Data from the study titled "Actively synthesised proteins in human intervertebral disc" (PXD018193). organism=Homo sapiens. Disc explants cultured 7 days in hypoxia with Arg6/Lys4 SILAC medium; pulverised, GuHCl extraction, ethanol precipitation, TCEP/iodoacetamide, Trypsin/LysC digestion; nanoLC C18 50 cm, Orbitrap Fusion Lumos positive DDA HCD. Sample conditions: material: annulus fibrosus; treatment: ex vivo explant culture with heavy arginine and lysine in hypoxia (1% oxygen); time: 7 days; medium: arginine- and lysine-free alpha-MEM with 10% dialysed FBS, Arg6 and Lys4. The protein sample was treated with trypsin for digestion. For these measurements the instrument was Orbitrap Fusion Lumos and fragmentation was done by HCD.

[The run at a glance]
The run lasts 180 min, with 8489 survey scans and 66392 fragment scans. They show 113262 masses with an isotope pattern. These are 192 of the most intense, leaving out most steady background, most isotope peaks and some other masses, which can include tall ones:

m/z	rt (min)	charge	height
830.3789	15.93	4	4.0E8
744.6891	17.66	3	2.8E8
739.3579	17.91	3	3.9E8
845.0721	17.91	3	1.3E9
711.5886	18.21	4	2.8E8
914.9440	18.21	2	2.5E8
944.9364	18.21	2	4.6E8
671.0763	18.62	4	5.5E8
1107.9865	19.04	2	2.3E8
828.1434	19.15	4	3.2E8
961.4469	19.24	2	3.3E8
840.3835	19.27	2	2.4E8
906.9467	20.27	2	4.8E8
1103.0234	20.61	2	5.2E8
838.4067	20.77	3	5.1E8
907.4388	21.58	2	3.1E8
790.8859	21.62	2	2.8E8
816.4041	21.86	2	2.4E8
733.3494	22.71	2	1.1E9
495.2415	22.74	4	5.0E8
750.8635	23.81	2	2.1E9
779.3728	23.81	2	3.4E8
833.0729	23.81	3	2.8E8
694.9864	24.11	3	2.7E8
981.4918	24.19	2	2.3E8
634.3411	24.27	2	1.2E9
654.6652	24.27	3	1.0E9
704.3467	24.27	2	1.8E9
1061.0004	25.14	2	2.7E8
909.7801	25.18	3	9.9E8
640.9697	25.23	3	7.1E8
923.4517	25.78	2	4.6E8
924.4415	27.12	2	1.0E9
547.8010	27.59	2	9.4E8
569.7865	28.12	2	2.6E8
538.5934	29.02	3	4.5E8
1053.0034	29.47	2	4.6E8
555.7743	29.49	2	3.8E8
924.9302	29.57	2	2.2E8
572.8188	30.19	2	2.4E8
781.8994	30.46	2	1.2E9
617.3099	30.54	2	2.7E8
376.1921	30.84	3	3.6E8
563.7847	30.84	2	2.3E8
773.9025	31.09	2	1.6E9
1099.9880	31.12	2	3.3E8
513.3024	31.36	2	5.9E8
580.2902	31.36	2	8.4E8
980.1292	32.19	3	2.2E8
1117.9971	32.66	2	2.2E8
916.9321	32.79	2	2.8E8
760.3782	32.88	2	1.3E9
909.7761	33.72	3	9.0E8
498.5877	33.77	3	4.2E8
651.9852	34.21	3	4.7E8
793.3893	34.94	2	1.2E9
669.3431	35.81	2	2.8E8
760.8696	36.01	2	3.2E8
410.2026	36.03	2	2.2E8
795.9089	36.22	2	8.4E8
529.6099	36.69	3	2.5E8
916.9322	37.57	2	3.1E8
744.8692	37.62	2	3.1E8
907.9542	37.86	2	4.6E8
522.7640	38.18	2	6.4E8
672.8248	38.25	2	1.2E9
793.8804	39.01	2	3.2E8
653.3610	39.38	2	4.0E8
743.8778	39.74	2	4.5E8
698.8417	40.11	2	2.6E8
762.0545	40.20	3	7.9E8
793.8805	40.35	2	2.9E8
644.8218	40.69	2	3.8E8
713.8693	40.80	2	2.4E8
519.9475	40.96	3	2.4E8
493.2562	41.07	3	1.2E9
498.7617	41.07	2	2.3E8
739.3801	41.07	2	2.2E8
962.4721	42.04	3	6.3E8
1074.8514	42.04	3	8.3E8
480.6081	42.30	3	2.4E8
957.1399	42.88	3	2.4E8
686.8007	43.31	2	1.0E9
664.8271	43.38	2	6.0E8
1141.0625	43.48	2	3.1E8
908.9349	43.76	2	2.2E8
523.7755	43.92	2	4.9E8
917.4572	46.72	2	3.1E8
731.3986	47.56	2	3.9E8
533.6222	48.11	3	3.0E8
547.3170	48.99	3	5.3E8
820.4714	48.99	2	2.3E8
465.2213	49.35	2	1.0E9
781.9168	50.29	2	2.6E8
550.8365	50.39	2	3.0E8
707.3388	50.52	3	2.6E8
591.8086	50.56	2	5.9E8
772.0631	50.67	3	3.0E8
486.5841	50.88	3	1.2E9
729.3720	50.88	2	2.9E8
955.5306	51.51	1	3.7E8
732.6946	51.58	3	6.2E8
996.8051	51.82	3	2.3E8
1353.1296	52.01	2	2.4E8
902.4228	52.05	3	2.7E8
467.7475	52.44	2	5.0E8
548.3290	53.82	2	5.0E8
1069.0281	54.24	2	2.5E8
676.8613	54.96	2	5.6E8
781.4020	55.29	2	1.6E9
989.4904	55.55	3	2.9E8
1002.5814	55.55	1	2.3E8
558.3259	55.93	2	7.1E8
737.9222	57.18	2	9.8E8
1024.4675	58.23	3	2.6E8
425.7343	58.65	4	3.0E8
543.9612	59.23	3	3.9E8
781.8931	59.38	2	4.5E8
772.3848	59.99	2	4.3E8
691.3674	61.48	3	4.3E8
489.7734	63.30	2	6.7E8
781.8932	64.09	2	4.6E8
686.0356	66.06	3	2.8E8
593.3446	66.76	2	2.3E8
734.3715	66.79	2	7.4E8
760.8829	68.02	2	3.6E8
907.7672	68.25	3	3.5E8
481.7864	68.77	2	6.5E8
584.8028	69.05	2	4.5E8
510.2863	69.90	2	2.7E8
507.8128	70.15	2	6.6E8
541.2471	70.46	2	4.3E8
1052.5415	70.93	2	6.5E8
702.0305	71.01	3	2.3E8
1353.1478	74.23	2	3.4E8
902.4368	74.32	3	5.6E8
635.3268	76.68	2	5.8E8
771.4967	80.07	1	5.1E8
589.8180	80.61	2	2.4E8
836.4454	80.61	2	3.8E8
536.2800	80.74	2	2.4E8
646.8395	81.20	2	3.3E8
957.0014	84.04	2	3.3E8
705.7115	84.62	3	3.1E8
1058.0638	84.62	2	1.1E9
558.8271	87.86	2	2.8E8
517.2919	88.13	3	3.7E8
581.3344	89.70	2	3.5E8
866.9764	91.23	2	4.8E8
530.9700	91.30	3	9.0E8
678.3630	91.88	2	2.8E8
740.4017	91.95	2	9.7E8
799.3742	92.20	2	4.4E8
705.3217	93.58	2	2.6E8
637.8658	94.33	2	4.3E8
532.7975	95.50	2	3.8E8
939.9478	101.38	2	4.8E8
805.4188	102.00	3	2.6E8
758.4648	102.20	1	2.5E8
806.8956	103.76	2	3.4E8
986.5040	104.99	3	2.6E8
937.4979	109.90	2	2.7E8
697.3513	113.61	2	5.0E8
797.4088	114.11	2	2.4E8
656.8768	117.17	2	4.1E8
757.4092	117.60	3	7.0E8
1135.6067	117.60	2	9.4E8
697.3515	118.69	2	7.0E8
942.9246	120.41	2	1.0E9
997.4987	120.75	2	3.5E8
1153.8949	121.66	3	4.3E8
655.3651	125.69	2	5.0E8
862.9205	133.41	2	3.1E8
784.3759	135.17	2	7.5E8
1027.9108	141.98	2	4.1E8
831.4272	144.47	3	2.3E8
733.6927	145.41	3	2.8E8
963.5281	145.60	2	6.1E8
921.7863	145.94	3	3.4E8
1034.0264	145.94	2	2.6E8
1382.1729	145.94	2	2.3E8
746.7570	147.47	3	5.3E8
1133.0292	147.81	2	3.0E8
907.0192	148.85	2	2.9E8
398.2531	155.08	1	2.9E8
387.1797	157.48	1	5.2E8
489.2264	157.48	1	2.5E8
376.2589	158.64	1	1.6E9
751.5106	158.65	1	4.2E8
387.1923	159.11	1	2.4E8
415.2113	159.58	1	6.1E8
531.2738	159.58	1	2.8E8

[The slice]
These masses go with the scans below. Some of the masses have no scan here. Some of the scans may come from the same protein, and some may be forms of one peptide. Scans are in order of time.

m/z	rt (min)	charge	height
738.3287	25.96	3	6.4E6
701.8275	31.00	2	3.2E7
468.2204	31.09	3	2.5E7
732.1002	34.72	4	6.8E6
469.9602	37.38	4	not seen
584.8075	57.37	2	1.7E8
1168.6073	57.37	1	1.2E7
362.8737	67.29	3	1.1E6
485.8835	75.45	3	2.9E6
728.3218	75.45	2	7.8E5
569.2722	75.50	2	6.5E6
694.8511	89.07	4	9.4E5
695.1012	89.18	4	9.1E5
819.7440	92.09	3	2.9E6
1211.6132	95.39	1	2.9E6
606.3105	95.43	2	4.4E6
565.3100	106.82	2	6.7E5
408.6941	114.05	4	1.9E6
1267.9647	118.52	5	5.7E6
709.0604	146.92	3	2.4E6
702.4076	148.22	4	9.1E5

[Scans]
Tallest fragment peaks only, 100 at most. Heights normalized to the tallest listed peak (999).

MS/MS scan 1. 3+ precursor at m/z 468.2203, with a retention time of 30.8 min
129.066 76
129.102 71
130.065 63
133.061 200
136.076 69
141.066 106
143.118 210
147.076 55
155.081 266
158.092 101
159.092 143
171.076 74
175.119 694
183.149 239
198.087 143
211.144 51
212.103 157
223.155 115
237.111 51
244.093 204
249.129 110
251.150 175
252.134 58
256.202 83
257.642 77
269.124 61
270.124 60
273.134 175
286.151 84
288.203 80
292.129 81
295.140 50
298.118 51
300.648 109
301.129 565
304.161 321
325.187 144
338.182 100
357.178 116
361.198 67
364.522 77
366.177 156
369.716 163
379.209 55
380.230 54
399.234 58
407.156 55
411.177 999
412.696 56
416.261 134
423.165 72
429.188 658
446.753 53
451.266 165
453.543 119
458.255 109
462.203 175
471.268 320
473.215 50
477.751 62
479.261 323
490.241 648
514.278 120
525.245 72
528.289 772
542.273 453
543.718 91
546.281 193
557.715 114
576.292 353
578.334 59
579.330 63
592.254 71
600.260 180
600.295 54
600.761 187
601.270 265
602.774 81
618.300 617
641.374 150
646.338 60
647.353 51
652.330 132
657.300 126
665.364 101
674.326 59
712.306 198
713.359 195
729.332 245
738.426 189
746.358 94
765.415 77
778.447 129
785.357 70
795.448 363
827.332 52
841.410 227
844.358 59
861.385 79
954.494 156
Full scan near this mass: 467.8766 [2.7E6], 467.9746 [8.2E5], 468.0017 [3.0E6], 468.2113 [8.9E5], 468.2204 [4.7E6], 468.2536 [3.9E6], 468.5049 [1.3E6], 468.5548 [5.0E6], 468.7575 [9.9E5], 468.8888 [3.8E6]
Labelled peaks: imm. Y at 136.076; y1-NH3 at 158.092; imm. W at 159.092; y1 at 175.119; y3-NH3^2 at 237.111; N[Deamidated]Q internal at 244.093; a2 at 273.134; y2-H2O at 286.151; YQ internal at 292.129; y4-H2O^2 at 300.648; b2 at 301.129; y2 at 304.161; QIN[Deamidated] internal at 357.178; b3-H2O at 411.177; b3 at 429.188; y3-NH3 at 473.215; y3 at 490.241; a4 at 514.278; b4-NH3 at 525.245; b4 at 542.273; y4-H2O at 600.295; y4-NH3 at 601.270; y4 at 618.300; b5 at 657.300; y5-NH3 at 729.332; y5 at 746.358; b6 at 785.357; y6-NH3 at 844.358; y6 at 861.385
Interpretation: HYQIN[Deamidated]QQWER
Assignment confidence: high
Could also be: -

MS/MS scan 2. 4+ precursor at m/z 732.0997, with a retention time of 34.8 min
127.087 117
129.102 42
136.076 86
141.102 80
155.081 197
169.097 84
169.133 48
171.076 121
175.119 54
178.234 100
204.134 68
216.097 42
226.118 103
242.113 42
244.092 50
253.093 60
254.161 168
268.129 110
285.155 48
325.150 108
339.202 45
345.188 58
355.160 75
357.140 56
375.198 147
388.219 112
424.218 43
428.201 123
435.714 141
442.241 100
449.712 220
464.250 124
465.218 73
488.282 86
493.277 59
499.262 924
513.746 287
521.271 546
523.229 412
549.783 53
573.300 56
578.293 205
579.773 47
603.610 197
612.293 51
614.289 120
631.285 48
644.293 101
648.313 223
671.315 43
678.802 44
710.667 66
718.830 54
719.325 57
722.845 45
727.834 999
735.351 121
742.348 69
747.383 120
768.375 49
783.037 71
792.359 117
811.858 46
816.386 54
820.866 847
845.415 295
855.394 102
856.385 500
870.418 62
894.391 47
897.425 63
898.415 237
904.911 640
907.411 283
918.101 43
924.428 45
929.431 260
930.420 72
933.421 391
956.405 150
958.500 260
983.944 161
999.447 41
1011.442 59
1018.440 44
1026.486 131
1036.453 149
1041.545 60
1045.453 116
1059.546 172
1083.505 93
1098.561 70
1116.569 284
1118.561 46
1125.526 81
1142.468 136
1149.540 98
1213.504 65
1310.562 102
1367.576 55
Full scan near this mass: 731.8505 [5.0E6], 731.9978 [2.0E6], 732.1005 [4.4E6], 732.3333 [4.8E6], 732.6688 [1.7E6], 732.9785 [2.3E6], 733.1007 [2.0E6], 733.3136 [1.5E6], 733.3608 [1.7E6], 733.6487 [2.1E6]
Labelled peaks: y1-H2O at 129.102; imm. Y at 136.076; y2 at 204.134; b3-H2O at 268.129; y4 at 375.198; y5 at 488.282; y6-NH3 at 631.285; y6 at 648.313; y7 at 747.383; y8 at 907.411; y9-H2O at 1018.440; y9 at 1036.453; y10 at 1149.540
Interpretation: IGDTWRRPHETGGYM[Oxidation]LEC[Carbamidomethyl]VC[Carbamidomethyl]LGNGK via the M+3 peak
Assignment confidence: low
Could also be: IGDTW[Oxidation]RRPHETGGYMLEC[Carbamidomethyl]VC[Carbamidomethyl]LGNGK via the M+3 peak (very low); IGDTWRRP[Oxidation]HETGGYMLEC[Carbamidomethyl]VC[Carbamidomethyl]LGNGK via the M+3 peak (very low)

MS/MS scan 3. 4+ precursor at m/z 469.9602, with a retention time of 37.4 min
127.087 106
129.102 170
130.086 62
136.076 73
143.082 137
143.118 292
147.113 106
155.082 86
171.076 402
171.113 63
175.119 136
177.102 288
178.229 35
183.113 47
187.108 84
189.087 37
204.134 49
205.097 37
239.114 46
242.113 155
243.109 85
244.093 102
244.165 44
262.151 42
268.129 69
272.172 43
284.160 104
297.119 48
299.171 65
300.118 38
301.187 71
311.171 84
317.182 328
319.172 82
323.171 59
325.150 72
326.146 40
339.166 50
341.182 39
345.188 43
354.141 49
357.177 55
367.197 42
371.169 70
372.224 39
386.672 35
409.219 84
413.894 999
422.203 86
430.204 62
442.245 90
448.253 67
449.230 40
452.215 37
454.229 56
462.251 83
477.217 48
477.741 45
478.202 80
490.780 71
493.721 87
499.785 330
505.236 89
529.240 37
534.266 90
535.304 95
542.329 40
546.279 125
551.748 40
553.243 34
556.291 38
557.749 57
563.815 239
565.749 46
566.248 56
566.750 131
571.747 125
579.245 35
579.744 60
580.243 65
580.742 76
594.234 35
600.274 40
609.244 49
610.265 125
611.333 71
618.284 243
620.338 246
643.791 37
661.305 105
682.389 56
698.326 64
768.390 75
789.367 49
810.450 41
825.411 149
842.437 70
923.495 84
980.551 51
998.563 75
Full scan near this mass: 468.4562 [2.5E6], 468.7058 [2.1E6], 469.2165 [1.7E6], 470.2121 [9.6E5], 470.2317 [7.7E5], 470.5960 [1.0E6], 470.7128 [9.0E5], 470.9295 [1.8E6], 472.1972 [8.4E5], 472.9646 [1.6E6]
Labelled peaks: nothing assigned
Interpretation: no peptide assigned

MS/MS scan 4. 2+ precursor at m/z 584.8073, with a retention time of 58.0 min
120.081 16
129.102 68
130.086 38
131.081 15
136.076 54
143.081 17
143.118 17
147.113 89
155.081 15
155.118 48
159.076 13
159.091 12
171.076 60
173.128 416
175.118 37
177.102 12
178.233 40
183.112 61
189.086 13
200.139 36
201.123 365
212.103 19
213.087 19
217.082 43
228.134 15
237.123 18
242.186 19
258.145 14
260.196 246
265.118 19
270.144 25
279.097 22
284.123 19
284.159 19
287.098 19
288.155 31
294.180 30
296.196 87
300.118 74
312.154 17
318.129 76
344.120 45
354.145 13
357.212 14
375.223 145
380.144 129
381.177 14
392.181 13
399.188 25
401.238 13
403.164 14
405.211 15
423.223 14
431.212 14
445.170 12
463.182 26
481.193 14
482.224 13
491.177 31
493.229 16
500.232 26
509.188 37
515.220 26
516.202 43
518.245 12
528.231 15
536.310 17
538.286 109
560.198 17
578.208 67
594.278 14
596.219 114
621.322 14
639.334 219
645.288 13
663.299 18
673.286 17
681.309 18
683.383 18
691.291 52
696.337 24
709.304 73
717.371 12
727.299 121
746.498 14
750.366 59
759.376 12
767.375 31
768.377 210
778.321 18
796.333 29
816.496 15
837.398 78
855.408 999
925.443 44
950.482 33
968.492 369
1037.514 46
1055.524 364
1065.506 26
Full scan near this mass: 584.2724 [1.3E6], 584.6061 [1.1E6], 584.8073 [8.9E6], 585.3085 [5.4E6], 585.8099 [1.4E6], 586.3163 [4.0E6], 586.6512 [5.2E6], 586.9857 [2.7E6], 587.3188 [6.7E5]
Labelled peaks: y1-H2O at 129.102; y1-NH3 at 130.086; imm. Y at 136.076; y1 at 147.113; a2 at 173.128; b2-H2O at 183.112; SE-CO internal at 189.086; b2 at 201.123; SE internal at 217.082; TY-CO internal at 237.123; y2-H2O at 242.186; y2 at 260.196; TY internal at 265.118; SIS-H2O internal at 270.144; YD internal at 279.097; SIS internal at 288.155; b3-H2O at 296.196; SET-H2O internal at 300.118; SET internal at 318.129; y3-H2O at 357.212; y3 at 375.223; TYD internal at 380.144; YDL internal at 392.181; b4 at 401.238; ISET internal at 431.212; SETY internal at 481.193; TYDL internal at 493.229; ETYD internal at 509.188; y4 at 538.286; y5-H2O at 621.322; y5 at 639.334; y6-H2O at 750.366; y6 at 768.377; y7-H2O at 837.398; y7 at 855.408; y8-H2O at 950.482; y8 at 968.492; y9-H2O at 1037.514; y9 at 1055.524
Interpretation: LSISETYDLK
Assignment confidence: high
Could also be: -

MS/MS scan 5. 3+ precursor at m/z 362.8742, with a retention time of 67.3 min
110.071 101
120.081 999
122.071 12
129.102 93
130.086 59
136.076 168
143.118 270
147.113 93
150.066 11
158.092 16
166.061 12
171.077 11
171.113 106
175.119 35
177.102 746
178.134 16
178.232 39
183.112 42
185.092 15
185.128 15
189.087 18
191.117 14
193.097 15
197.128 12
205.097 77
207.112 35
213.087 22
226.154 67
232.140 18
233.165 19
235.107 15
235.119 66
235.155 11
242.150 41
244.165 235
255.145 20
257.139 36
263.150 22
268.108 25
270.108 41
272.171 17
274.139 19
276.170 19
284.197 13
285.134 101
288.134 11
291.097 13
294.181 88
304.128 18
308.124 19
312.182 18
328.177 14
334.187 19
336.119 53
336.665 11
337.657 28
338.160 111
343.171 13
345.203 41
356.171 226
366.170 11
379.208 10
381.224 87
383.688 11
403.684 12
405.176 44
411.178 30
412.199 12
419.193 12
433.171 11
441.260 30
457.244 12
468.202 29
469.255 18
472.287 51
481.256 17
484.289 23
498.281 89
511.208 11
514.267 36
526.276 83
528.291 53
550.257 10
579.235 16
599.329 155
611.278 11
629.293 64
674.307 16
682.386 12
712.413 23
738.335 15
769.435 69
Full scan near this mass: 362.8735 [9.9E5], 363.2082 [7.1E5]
Labelled peaks: imm. H at 110.071; imm. F at 120.081; y1-H2O at 129.102; y1-NH3 at 130.086; LG-CO internal at 143.118; y1 at 147.113; LG internal at 171.113; a2 at 177.102; LA internal at 185.128; y3^2 at 191.117; b2 at 205.097; y2-H2O at 226.154; HP internal at 235.119; GLA internal at 242.150; y2 at 244.165; FH-CO internal at 257.139; LGL internal at 284.197; FH internal at 285.134; AFH internal at 356.171; y3 at 381.224; LAFH internal at 469.255; y4 at 528.291; y5 at 599.329; y6 at 712.413; y7 at 769.435
Interpretation: GFLGLAFHPK
Assignment confidence: high
Could also be: -

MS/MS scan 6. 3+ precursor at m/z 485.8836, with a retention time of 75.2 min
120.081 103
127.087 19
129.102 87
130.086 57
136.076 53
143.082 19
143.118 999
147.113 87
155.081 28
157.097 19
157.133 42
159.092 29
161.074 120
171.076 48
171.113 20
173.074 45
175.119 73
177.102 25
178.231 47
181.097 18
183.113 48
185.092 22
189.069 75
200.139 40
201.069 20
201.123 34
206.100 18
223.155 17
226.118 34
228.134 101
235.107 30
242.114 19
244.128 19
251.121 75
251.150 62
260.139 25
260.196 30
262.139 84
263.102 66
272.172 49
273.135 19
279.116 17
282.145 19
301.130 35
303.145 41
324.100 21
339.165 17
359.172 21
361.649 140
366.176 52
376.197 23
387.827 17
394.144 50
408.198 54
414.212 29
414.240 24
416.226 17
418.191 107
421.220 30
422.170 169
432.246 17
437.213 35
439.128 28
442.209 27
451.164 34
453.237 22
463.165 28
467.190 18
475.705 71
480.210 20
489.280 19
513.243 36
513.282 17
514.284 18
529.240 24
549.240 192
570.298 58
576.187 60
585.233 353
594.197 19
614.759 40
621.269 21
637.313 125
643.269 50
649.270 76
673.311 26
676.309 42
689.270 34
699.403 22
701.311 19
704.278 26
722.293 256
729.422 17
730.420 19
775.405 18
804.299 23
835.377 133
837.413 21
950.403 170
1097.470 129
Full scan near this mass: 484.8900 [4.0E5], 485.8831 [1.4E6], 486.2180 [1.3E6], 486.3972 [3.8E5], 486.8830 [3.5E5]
Labelled peaks: imm. F at 120.081; y1-H2O at 129.102; y1-NH3 at 130.086; imm. Y at 136.076; a1 at 143.118; y1 at 147.113; GM-CO internal at 161.074; b1 at 171.113; GM internal at 189.069; a2 at 200.139; LH-CO internal at 223.155; b2 at 228.134; FD-CO internal at 235.107; y2-H2O at 244.128; MF-CO internal at 251.121; LH internal at 251.150; y2 at 262.139; FD internal at 263.102; HY-CO internal at 273.135; MF internal at 279.116; HY internal at 301.130; YC[Carbamidomethyl] internal at 324.100; b3 at 359.172; y5^2 at 361.649; DLH internal at 366.176; MFD internal at 394.144; LHY internal at 414.212; y6^2 at 418.191; y3 at 422.170; YC[Carbamidomethyl]D internal at 439.128; GMFD internal at 451.164; y7-NH3^2 at 467.190; y7^2 at 475.705; parent-NH3^3 at 480.210; FDLH internal at 513.243; DLHY internal at 529.240; y8^2 at 549.240; HYC[Carbamidomethyl]D internal at 576.187; y4 at 585.233; y9^2 at 614.759; b5 at 621.269; y10^2 at 643.269; y5-H2O at 704.278; y5 at 722.293; y6 at 835.377; y7 at 950.403; y8 at 1097.470
Interpretation: [Carbamidomethyl]-LGMFDLHYC[Carbamidomethyl]DK
Assignment confidence: fairly high
Could also be: -

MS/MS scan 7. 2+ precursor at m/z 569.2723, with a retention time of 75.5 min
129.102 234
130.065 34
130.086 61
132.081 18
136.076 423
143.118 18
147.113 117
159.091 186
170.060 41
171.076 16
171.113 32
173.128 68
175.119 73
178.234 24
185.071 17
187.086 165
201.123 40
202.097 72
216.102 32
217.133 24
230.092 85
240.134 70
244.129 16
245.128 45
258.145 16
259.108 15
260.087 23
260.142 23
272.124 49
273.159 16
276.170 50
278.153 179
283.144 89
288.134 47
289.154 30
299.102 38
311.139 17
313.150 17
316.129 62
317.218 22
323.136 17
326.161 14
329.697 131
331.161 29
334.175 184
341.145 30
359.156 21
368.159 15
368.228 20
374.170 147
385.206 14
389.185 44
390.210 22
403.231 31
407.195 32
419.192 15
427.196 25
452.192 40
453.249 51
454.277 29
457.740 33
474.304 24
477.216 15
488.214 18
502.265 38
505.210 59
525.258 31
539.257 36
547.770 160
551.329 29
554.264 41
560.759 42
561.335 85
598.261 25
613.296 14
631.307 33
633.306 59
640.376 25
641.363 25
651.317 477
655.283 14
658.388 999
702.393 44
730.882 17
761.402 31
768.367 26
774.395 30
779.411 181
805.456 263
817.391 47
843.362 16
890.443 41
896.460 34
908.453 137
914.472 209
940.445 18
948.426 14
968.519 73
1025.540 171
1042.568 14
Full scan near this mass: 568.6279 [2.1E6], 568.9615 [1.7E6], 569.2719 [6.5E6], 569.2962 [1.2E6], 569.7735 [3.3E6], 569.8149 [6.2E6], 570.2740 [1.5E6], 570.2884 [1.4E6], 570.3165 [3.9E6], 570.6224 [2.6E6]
Labelled peaks: y1-H2O at 129.102; y1-NH3 at 130.086; y1 at 147.113; imm. W at 159.091; a1 at 202.097; b1 at 230.092; y2-H2O at 260.142; y2 at 278.153; y5^2 at 326.161; PFE internal at 374.170; y3-H2O at 389.185; y6^2 at 390.210; y3 at 407.195; EKPF internal at 502.265; PFEM internal at 505.210; y4 at 554.264; parent-NH3^2 at 560.759; y5-H2O at 633.306; y5 at 651.317; y6-H2O at 761.402; y6 at 779.411; b6-NH3 at 843.362; y7-H2O at 890.443; y7 at 908.453
Interpretation: [Carbamyl]-WEKPFEMK
Assignment confidence: fairly high
Could also be: -

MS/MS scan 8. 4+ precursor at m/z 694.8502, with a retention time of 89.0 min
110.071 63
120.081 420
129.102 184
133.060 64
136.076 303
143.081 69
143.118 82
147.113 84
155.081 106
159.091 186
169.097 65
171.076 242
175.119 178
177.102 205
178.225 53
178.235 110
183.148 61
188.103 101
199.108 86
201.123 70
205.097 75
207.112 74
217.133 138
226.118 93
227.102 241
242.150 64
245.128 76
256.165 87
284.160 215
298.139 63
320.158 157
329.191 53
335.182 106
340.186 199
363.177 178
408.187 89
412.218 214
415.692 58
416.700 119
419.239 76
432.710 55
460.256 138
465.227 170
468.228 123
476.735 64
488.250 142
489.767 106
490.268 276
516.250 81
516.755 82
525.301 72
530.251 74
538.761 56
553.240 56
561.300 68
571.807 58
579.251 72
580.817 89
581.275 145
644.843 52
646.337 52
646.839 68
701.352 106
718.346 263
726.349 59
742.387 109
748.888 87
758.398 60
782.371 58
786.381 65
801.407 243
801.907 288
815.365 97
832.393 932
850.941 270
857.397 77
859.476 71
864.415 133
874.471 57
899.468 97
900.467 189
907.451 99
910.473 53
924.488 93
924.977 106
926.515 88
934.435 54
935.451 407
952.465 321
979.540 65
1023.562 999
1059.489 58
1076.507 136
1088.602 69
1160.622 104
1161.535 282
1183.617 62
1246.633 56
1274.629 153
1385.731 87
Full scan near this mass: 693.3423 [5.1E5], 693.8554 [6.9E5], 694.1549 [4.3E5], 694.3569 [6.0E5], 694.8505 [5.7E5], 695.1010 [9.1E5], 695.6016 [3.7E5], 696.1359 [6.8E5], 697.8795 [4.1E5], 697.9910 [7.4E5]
Labelled peaks: imm. H at 110.071; imm. F at 120.081; imm. Y at 136.076; PG internal at 155.081; PA internal at 169.097; y1 at 175.119; EP-CO internal at 199.108; PF-CO internal at 217.133; PGA internal at 226.118; EP internal at 227.102; PF internal at 245.128; VPS internal at 284.160; PGAH internal at 363.177; b7-NH3^2 at 408.187; b7^2 at 416.700; b3 at 419.239; b8^2 at 465.227; b9-NH3^2 at 530.251; b9^2 at 538.761; y10^2 at 580.817; y12^2 at 644.843; b6 at 718.346; y6 at 742.387; y14-H2O^2 at 748.888; y15^2 at 801.407; y15^2 isotope at 801.907; b7-NH3 at 815.365; b7 at 832.393; y16^2 at 850.941; y8 at 926.515; b18-H2O^2 at 952.465; y9 at 1023.562; b9-NH3 at 1059.489; b9 at 1076.507; y10 at 1160.622; y13 at 1385.731
Interpretation: YRVPSDNPFVSEPGAHPAIYAYGIR
Assignment confidence: high
Could also be: -

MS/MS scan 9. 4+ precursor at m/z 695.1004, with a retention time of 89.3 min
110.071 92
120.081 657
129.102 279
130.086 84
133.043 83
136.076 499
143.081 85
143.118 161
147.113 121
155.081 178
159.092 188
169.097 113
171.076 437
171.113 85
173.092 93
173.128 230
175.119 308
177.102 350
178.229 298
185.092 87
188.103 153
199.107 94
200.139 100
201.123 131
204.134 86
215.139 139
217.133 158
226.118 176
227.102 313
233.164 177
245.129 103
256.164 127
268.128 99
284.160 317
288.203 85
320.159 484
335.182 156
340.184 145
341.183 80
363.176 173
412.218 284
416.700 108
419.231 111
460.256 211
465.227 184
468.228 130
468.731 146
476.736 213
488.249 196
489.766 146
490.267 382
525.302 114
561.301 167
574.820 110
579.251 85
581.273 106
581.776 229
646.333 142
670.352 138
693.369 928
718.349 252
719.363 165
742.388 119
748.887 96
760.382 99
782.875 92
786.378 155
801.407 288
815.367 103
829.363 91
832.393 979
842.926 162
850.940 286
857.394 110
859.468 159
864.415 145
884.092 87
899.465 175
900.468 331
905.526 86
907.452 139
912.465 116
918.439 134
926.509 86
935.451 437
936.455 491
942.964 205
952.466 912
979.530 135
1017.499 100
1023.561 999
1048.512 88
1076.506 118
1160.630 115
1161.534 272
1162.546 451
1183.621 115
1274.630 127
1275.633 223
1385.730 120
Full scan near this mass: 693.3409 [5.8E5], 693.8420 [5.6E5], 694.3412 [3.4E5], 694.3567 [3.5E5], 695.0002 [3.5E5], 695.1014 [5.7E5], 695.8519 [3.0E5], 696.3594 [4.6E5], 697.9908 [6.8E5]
Labelled peaks: imm. H at 110.071; imm. F at 120.081; imm. Y at 136.076; y1 at 175.119; PGA internal at 226.118; VPS internal at 284.160; y2 at 288.203; PGAH internal at 363.176; b7^2 at 416.700; AIYA internal at 419.231; b8^2 at 465.227; y13^2 at 693.369; b6 at 718.349; y6 at 742.388; y14-H2O^2 at 748.887; y15^2 at 801.407; b7-NH3 at 815.367; b7 at 832.393; y16^2 at 850.940; y8 at 926.509; y9 at 1023.561; b9 at 1076.506; y10 at 1160.630; y13 at 1385.730
Interpretation: YRVPSDNPFVSEPGAHPAIYAYGIR via the M+1 peak
Assignment confidence: high
Could also be: -

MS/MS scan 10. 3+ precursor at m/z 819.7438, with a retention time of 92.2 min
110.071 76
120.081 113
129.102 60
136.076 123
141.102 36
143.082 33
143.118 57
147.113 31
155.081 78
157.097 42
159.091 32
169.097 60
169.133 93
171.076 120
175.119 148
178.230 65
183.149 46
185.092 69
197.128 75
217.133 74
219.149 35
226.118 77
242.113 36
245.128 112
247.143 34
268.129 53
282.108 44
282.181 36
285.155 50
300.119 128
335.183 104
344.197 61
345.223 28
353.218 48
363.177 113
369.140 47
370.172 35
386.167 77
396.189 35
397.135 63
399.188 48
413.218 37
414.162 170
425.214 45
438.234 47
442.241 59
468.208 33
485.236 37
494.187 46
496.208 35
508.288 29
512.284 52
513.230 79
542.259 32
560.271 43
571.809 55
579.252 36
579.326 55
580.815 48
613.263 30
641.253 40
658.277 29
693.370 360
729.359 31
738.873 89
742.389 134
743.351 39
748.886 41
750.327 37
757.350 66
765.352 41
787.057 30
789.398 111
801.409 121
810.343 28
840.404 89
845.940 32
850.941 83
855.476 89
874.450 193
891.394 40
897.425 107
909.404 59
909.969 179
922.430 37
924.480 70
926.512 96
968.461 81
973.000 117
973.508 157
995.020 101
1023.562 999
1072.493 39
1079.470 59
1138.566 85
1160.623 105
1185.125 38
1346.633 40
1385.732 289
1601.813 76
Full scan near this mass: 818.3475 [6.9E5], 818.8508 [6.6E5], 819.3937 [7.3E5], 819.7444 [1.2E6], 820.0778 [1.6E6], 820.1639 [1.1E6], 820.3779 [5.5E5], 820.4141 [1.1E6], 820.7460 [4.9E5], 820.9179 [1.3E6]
Relative to scan 8, the neutral mass is about 319.16 Da lighter. Shared peaks include scan 8's y6, y8, y9, y10, y10^2, y13, y15^2 and y16^2. Moved by the same mass: that scan's b6 to 399.188 (b4 here), b7 to 513.230 (b5 here), b9 to 757.350 (b7 here).
Labelled peaks: imm. H at 110.071; imm. F at 120.081; imm. Y at 136.076; PA-CO internal at 141.102; PG internal at 155.081; PS-CO internal at 157.097; PA internal at 169.097; a2 at 169.133; y1 at 175.119; PS internal at 185.092; b2 at 197.128; PF-CO internal at 217.133; FV-CO internal at 219.149; PGA internal at 226.118; PF internal at 245.128; FV internal at 247.143; PSD-H2O internal at 282.108; PAI internal at 282.181; PSD internal at 300.119; PFV internal at 344.197; y3 at 345.223; PGAH internal at 363.177; b4 at 399.188; PSDN internal at 414.162; a5 at 485.236; b5-NH3 at 496.208; y4 at 508.288; y9^2 at 512.284; b5 at 513.230; PFVSE internal at 560.271; y5 at 579.326; y10^2 at 580.815; y13^2 at 693.370; a7 at 729.359; y6 at 742.389; y14-H2O^2 at 748.886; b7 at 757.350; y15^2 at 801.409; y16^2 at 850.941; y7 at 855.476; y17^2 at 924.480; y8 at 926.512; y18^2 at 973.000; y18^2 isotope at 973.508; y9 at 1023.562; b10 at 1072.493; y10 at 1160.623; y13 at 1385.732; y15 at 1601.813
Interpretation: VPSDNPFVSEPGAHPAIYAYGIR
Assignment confidence: high
Could also be: -

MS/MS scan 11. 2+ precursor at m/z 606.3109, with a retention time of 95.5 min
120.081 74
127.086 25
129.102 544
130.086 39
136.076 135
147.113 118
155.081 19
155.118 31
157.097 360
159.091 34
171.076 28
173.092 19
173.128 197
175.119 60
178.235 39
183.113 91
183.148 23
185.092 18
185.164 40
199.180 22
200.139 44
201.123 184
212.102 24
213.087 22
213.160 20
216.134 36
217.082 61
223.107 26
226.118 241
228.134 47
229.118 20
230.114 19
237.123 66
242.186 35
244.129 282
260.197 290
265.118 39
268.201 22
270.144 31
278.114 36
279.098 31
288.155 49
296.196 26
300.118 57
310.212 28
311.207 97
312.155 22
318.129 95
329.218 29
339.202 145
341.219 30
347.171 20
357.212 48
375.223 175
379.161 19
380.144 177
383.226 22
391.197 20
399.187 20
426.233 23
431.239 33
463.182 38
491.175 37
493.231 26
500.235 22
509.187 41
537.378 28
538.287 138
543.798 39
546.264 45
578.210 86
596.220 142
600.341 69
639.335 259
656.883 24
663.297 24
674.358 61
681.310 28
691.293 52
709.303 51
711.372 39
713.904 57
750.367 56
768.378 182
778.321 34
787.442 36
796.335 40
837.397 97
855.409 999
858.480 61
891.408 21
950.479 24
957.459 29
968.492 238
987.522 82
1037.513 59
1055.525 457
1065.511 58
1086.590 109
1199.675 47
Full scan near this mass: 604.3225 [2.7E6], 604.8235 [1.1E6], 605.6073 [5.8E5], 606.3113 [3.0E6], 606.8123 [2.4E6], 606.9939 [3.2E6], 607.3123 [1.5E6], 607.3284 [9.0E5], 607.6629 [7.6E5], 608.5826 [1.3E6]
Against scan 4, the neutral mass is about 43.01 Da heavier. Shared peaks include scan 4's y2, y3, y4, y5, y6, y7, y8 and y9. Moved by the same mass: scan 4's b2 to 244.129.
Labelled peaks: a1 at 129.102; y1-NH3 at 130.086; imm. Y at 136.076; y1 at 147.113; b1 at 157.097; SI-CO internal at 173.128; SI-H2O internal at 183.113; SI internal at 201.123; a2 at 216.134; SE internal at 217.082; b2-H2O at 226.118; DL internal at 229.118; TY-CO internal at 237.123; y2-H2O at 242.186; b2 at 244.129; y2 at 260.197; TY internal at 265.118; SIS-H2O internal at 270.144; YD internal at 279.098; SIS internal at 288.155; SET-H2O internal at 300.118; SET internal at 318.129; a3 at 329.218; b3-H2O at 339.202; b3 at 357.212; y3 at 375.223; TYD internal at 380.144; b4-H2O at 426.233; TYDL internal at 493.231; ETYD internal at 509.187; y4 at 538.287; y5 at 639.335; y6-H2O at 750.367; y6 at 768.378; b7 at 837.397; y7 at 855.409; y8-H2O at 950.479; y8 at 968.492; y9-H2O at 1037.513; y9 at 1055.525; b9 at 1065.511
Interpretation: [Carbamyl]-LSISETYDLK
Assignment confidence: fairly high
Could also be: -

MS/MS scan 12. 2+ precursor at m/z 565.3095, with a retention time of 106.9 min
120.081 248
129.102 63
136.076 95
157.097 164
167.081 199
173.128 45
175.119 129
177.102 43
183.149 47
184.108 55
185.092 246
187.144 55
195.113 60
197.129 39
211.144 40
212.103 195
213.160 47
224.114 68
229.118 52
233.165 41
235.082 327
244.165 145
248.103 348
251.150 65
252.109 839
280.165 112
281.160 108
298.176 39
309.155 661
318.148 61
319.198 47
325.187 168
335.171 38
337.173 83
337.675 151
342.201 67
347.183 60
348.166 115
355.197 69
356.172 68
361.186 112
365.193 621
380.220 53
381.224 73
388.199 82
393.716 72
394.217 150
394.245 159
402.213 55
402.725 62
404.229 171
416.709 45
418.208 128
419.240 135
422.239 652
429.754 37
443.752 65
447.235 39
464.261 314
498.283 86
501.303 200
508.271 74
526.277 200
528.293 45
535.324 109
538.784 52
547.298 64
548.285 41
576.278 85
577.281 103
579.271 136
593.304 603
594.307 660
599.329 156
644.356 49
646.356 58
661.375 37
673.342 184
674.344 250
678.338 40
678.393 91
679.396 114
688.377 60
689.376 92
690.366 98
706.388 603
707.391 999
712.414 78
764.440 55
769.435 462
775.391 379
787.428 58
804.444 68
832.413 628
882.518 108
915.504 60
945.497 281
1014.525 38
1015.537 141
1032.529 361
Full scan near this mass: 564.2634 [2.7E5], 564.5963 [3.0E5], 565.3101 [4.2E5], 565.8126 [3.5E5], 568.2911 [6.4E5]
Labelled peaks: imm. F at 120.081; y1-H2O at 129.102; y2 at 244.165; b2 at 248.103; b3 at 361.186; y3 at 381.224; b4 at 418.208; y4 at 528.293; y5 at 599.329; y6 at 712.414; y7 at 769.435; y8 at 882.518
Interpretation: [Carbamyl]-GFLGLAFHPK
Assignment confidence: very low
Could also be: -

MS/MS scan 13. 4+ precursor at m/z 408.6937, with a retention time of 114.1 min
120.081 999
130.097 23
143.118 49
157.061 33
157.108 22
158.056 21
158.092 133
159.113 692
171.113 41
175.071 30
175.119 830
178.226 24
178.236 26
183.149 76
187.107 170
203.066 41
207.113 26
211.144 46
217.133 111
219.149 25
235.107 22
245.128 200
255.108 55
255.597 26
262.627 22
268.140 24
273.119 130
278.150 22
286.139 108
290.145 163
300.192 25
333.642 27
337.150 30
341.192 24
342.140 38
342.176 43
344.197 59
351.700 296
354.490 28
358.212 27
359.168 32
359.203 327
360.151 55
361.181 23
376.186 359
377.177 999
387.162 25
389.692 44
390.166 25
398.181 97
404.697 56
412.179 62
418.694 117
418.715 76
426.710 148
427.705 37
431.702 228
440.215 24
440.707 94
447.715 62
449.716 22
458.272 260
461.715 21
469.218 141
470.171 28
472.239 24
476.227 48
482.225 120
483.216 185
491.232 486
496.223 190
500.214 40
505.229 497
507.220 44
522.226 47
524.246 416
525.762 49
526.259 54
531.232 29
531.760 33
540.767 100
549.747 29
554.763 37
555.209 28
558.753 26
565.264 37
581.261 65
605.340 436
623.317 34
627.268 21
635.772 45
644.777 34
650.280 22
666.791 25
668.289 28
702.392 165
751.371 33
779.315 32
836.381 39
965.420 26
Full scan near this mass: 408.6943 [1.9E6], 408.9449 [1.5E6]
Labelled peaks: nothing assigned
Interpretation: unidentified

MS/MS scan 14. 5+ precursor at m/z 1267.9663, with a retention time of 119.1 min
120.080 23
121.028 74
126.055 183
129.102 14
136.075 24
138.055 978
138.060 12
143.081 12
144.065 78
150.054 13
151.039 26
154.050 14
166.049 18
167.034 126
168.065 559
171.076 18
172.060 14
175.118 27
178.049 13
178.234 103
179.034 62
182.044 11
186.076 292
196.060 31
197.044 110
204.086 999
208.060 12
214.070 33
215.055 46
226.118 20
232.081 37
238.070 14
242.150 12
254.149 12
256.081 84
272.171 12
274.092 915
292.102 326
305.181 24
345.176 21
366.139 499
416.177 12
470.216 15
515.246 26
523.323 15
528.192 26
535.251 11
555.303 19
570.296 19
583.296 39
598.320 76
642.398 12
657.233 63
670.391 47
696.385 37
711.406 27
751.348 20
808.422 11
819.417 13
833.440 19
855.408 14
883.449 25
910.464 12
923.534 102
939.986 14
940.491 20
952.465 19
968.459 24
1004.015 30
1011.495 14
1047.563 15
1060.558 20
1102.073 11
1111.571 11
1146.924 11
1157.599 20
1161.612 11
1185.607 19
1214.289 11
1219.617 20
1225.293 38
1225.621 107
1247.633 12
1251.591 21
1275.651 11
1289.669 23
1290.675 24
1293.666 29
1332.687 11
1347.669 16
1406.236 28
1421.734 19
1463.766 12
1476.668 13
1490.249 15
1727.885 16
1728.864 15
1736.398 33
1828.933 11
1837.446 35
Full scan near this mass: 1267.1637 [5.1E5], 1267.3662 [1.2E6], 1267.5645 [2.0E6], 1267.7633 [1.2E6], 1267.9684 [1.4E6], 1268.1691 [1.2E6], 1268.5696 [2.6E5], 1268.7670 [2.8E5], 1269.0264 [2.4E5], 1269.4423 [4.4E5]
Labelled peaks: imm. F at 120.080; y1-H2O at 129.102; ox HexNAc fragment at 138.055; ox HexNAc fragment at 144.065; ox HexNAc-2H2O at 168.065; ox HexNAc-H2O at 186.076; ox HexNAc at 204.086; QP internal at 226.118; QL internal at 242.150; y3 at 305.181; ox HexHexNAc at 366.139; b4 at 470.216; ox Hex2HexNAc at 528.192; a5 at 555.303; b5 at 583.296; b6 at 696.385; y7 at 808.422; b14^2 at 819.417; b7 at 833.440; b15^2 at 883.449; b16^2 at 939.986; b16^2 isotope at 940.491; b17^2 at 1004.015; b9 at 1047.563; b18^2 at 1060.558; b19-H2O^2 at 1102.073; Y0^3 at 1157.599; b10 at 1161.612; Y1^3 at 1225.293; Y1^3 isotope at 1225.621; b23^2 at 1275.651; b11 at 1289.669; b11 isotope at 1290.675; Y1^2 at 1837.446
Interpretation: GFQHLLHTLNQPNHQLQLTTGNGLFINESAK, glycosylated (about 2864 Da of glycan, composition uncertain), taking the precursor as the M+1 isotope peak
Assignment confidence: fairly high
Could also be: -

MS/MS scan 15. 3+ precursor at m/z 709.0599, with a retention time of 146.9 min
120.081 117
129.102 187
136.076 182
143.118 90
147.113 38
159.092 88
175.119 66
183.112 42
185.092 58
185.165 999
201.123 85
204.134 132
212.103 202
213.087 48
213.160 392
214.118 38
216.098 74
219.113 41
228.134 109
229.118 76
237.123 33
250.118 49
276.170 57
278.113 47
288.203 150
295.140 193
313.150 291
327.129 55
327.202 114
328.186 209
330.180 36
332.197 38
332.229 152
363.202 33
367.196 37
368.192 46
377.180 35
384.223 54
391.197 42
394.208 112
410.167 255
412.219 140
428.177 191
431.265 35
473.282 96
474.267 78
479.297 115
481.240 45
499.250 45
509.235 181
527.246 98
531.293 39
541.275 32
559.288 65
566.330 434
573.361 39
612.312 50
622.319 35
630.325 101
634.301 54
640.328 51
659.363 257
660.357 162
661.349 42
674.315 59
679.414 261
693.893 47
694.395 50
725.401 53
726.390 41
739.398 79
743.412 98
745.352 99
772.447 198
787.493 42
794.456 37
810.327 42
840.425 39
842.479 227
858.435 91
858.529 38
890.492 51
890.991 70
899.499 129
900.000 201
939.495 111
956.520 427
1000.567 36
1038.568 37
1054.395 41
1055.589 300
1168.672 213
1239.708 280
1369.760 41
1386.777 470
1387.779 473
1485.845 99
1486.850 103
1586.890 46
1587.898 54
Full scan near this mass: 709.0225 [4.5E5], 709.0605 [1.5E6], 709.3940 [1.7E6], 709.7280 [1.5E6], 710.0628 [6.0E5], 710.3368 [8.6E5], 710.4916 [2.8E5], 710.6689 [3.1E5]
Labelled peaks: imm. F at 120.081; y1-H2O at 129.102; imm. Y at 136.076; y1 at 147.113; TV-H2O internal at 183.112; DP-CO internal at 185.092; a2 at 185.165; TV internal at 201.123; y2 at 204.134; PN internal at 212.103; DP internal at 213.087; b2 at 213.160; VN internal at 214.118; NT internal at 216.098; FA internal at 219.113; LD internal at 229.118; NY-CO internal at 250.118; FK internal at 276.170; NY internal at 278.113; PNT-H2O internal at 295.140; PNT internal at 313.150; DPN internal at 327.129; LVN internal at 327.202; b3 at 328.186; FAL internal at 332.197; y3 at 332.229; SFK internal at 363.202; VNY internal at 377.180; NYI internal at 391.197; PNTV internal at 412.219; DPNT internal at 428.177; VFAL internal at 431.265; y4 at 479.297; PNTVF internal at 559.288; y5 at 566.330; b6-H2O at 622.319; PNTVFA internal at 630.325; b6 at 640.328; y6 at 679.414; y12^2 at 693.893; y12^2 isotope at 694.395; b7 at 739.398; y7 at 842.479; y16-H2O^2 at 890.492; y16-NH3^2 at 890.991; y16^2 at 899.499; y16^2 isotope at 900.000; b9-H2O at 939.495; y8 at 956.520; y9-NH3 at 1038.568; y9 at 1055.589; y10 at 1168.672; y11 at 1239.708; y12-NH3 at 1369.760; y12 at 1386.777; y12 isotope at 1387.779; y13 at 1485.845; y13 isotope at 1486.850; y14 at 1586.890; y14 isotope at 1587.898
Interpretation: VLDPNTVFALVNYISFKGK
Assignment confidence: high
Could also be: -

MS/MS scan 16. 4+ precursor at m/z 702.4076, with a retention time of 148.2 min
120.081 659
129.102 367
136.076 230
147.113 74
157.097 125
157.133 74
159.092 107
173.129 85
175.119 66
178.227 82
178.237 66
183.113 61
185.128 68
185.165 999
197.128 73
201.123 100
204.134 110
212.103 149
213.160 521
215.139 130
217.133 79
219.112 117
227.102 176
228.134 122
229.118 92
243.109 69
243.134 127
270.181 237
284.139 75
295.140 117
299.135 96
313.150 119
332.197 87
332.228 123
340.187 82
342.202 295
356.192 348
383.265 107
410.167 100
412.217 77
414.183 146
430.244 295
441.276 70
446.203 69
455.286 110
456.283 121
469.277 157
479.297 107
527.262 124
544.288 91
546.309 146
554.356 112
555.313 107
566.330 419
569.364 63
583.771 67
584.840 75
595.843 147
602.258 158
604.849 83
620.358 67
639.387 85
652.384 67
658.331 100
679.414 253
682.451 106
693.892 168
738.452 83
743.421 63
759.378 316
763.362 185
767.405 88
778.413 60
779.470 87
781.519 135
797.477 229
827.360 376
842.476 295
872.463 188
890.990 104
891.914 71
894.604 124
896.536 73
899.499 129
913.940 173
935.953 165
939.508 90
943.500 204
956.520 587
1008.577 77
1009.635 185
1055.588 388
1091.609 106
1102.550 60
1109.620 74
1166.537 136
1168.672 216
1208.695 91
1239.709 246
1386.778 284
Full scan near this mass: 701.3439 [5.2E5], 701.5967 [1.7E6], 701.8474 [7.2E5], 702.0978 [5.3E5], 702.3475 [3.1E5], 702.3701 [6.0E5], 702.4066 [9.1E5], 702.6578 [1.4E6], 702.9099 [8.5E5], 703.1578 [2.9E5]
Against scan 15, this peptide measures about 681.44 Da heavier. The peaks in common include that scan's y7, y8, y9, y10, y11, y12, y12^2 and y16^2. Shifted by that mass: that scan's b2 to 894.604 (b8 here), b3 to 1009.635 (b9 here).
Labelled peaks: imm. F at 120.081; y1-H2O at 129.102; imm. Y at 136.076; y1 at 147.113; AL-CO internal at 157.133; TV-CO internal at 173.129; TV-H2O internal at 183.113; AL internal at 185.128; a2 at 185.165; TV internal at 201.123; y2 at 204.134; PN internal at 212.103; b2 at 213.160; EL-CO internal at 215.139; FA internal at 219.112; VE internal at 229.118; EL internal at 243.134; PNT-H2O internal at 295.140; PNT internal at 313.150; FAL internal at 332.197; y3 at 332.228; b3 at 342.202; PNTV internal at 412.217; b4 at 455.286; KVLD internal at 456.283; y4 at 479.297; b5 at 554.356; y5 at 566.330; y10^2 at 584.840; y11^2 at 620.358; b12-H2O^2 at 652.384; y6 at 679.414; b6 at 682.451; y12^2 at 693.892; y13^2 at 743.421; b7 at 781.519; y7 at 842.476; y16-NH3^2 at 890.990; b8 at 894.604; y16^2 at 899.499; y8 at 956.520; b9 at 1009.635; y9 at 1055.588; y10 at 1168.672; y11 at 1239.709; y12 at 1386.778
Interpretation: IVELVKVLDPNTVFALVNYISFKGK
Assignment confidence: high
Could also be: -

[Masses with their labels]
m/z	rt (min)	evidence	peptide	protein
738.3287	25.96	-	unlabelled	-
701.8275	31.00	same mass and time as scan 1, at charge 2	HYQIN[Deamidated]QQWER	FN1
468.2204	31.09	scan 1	HYQIN[Deamidated]QQWER	FN1
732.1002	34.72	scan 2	IGDTWRRPHETGGYM[Oxidation]LEC[Carbamidomethyl]VC[Carbamidomethyl]LGNGK via the M+3 peak (site uncertain)	FN1
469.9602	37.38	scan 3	unlabelled	-
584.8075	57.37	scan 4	LSISETYDLK	SERPINA1 of Bos taurus, a contaminant
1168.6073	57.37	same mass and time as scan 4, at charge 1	LSISETYDLK	SERPINA1 of Bos taurus, a contaminant
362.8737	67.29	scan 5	GFLGLAFHPK	HHIPL2
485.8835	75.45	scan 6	[Carbamidomethyl]-LGMFDLHYC[Carbamidomethyl]DK	SERPINA1 of Bos taurus, a contaminant
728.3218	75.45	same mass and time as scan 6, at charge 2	[Carbamidomethyl]-LGMFDLHYC[Carbamidomethyl]DK	SERPINA1 of Bos taurus, a contaminant
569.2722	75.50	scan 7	[Carbamyl]-WEKPFEMK	SERPINA1 of Bos taurus, a contaminant
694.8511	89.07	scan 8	YRVPSDNPFVSEPGAHPAIYAYGIR	HHIPL2
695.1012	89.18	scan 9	YRVPSDNPFVSEPGAHPAIYAYGIR via the M+1 peak	HHIPL2
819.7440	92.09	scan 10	VPSDNPFVSEPGAHPAIYAYGIR	HHIPL2
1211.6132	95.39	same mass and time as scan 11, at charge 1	[Carbamyl]-LSISETYDLK	SERPINA1 of Bos taurus, a contaminant
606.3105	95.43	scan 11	[Carbamyl]-LSISETYDLK	SERPINA1 of Bos taurus, a contaminant
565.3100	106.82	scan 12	[Carbamyl]-GFLGLAFHPK (only a guess)	HHIPL2, if the peptide is right
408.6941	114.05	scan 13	unlabelled	-
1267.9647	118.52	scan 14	GFQHLLHTLNQPNHQLQLTTGNGLFINESAK, glycosylated (about 2864 Da of glycan, composition uncertain), taking the precursor as the M+1 isotope peak	SERPINA1 of Bos taurus, a contaminant
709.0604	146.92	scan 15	VLDPNTVFALVNYISFKGK	SERPINA1 of Bos taurus, a contaminant
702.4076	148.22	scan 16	IVELVKVLDPNTVFALVNYISFKGK	SERPINA1 of Bos taurus, a contaminant

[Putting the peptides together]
- Scans 1 and 2: 2 peptides of Fibronectin (FN1, P02751). These scans cover residues 58-67 and 150-174 of its 2477 residues.
- Scans 4, 6, 7, 11, 14, 15 and 16: 6 peptides of Alpha-1-antiproteinase (SERPINA1, P34955, Bos taurus), a common contaminant. These scans cover residues 117-147, 191-223, 246-256 and 313-322 of its 416 residues.
- Scans 5, 8, 9 and 10: 3 peptides of HHIP-like protein 2 (HHIPL2, Q6UWX4). These scans cover residues 273-282 and 395-419 of its 724 residues. Scan 12 may belong here too.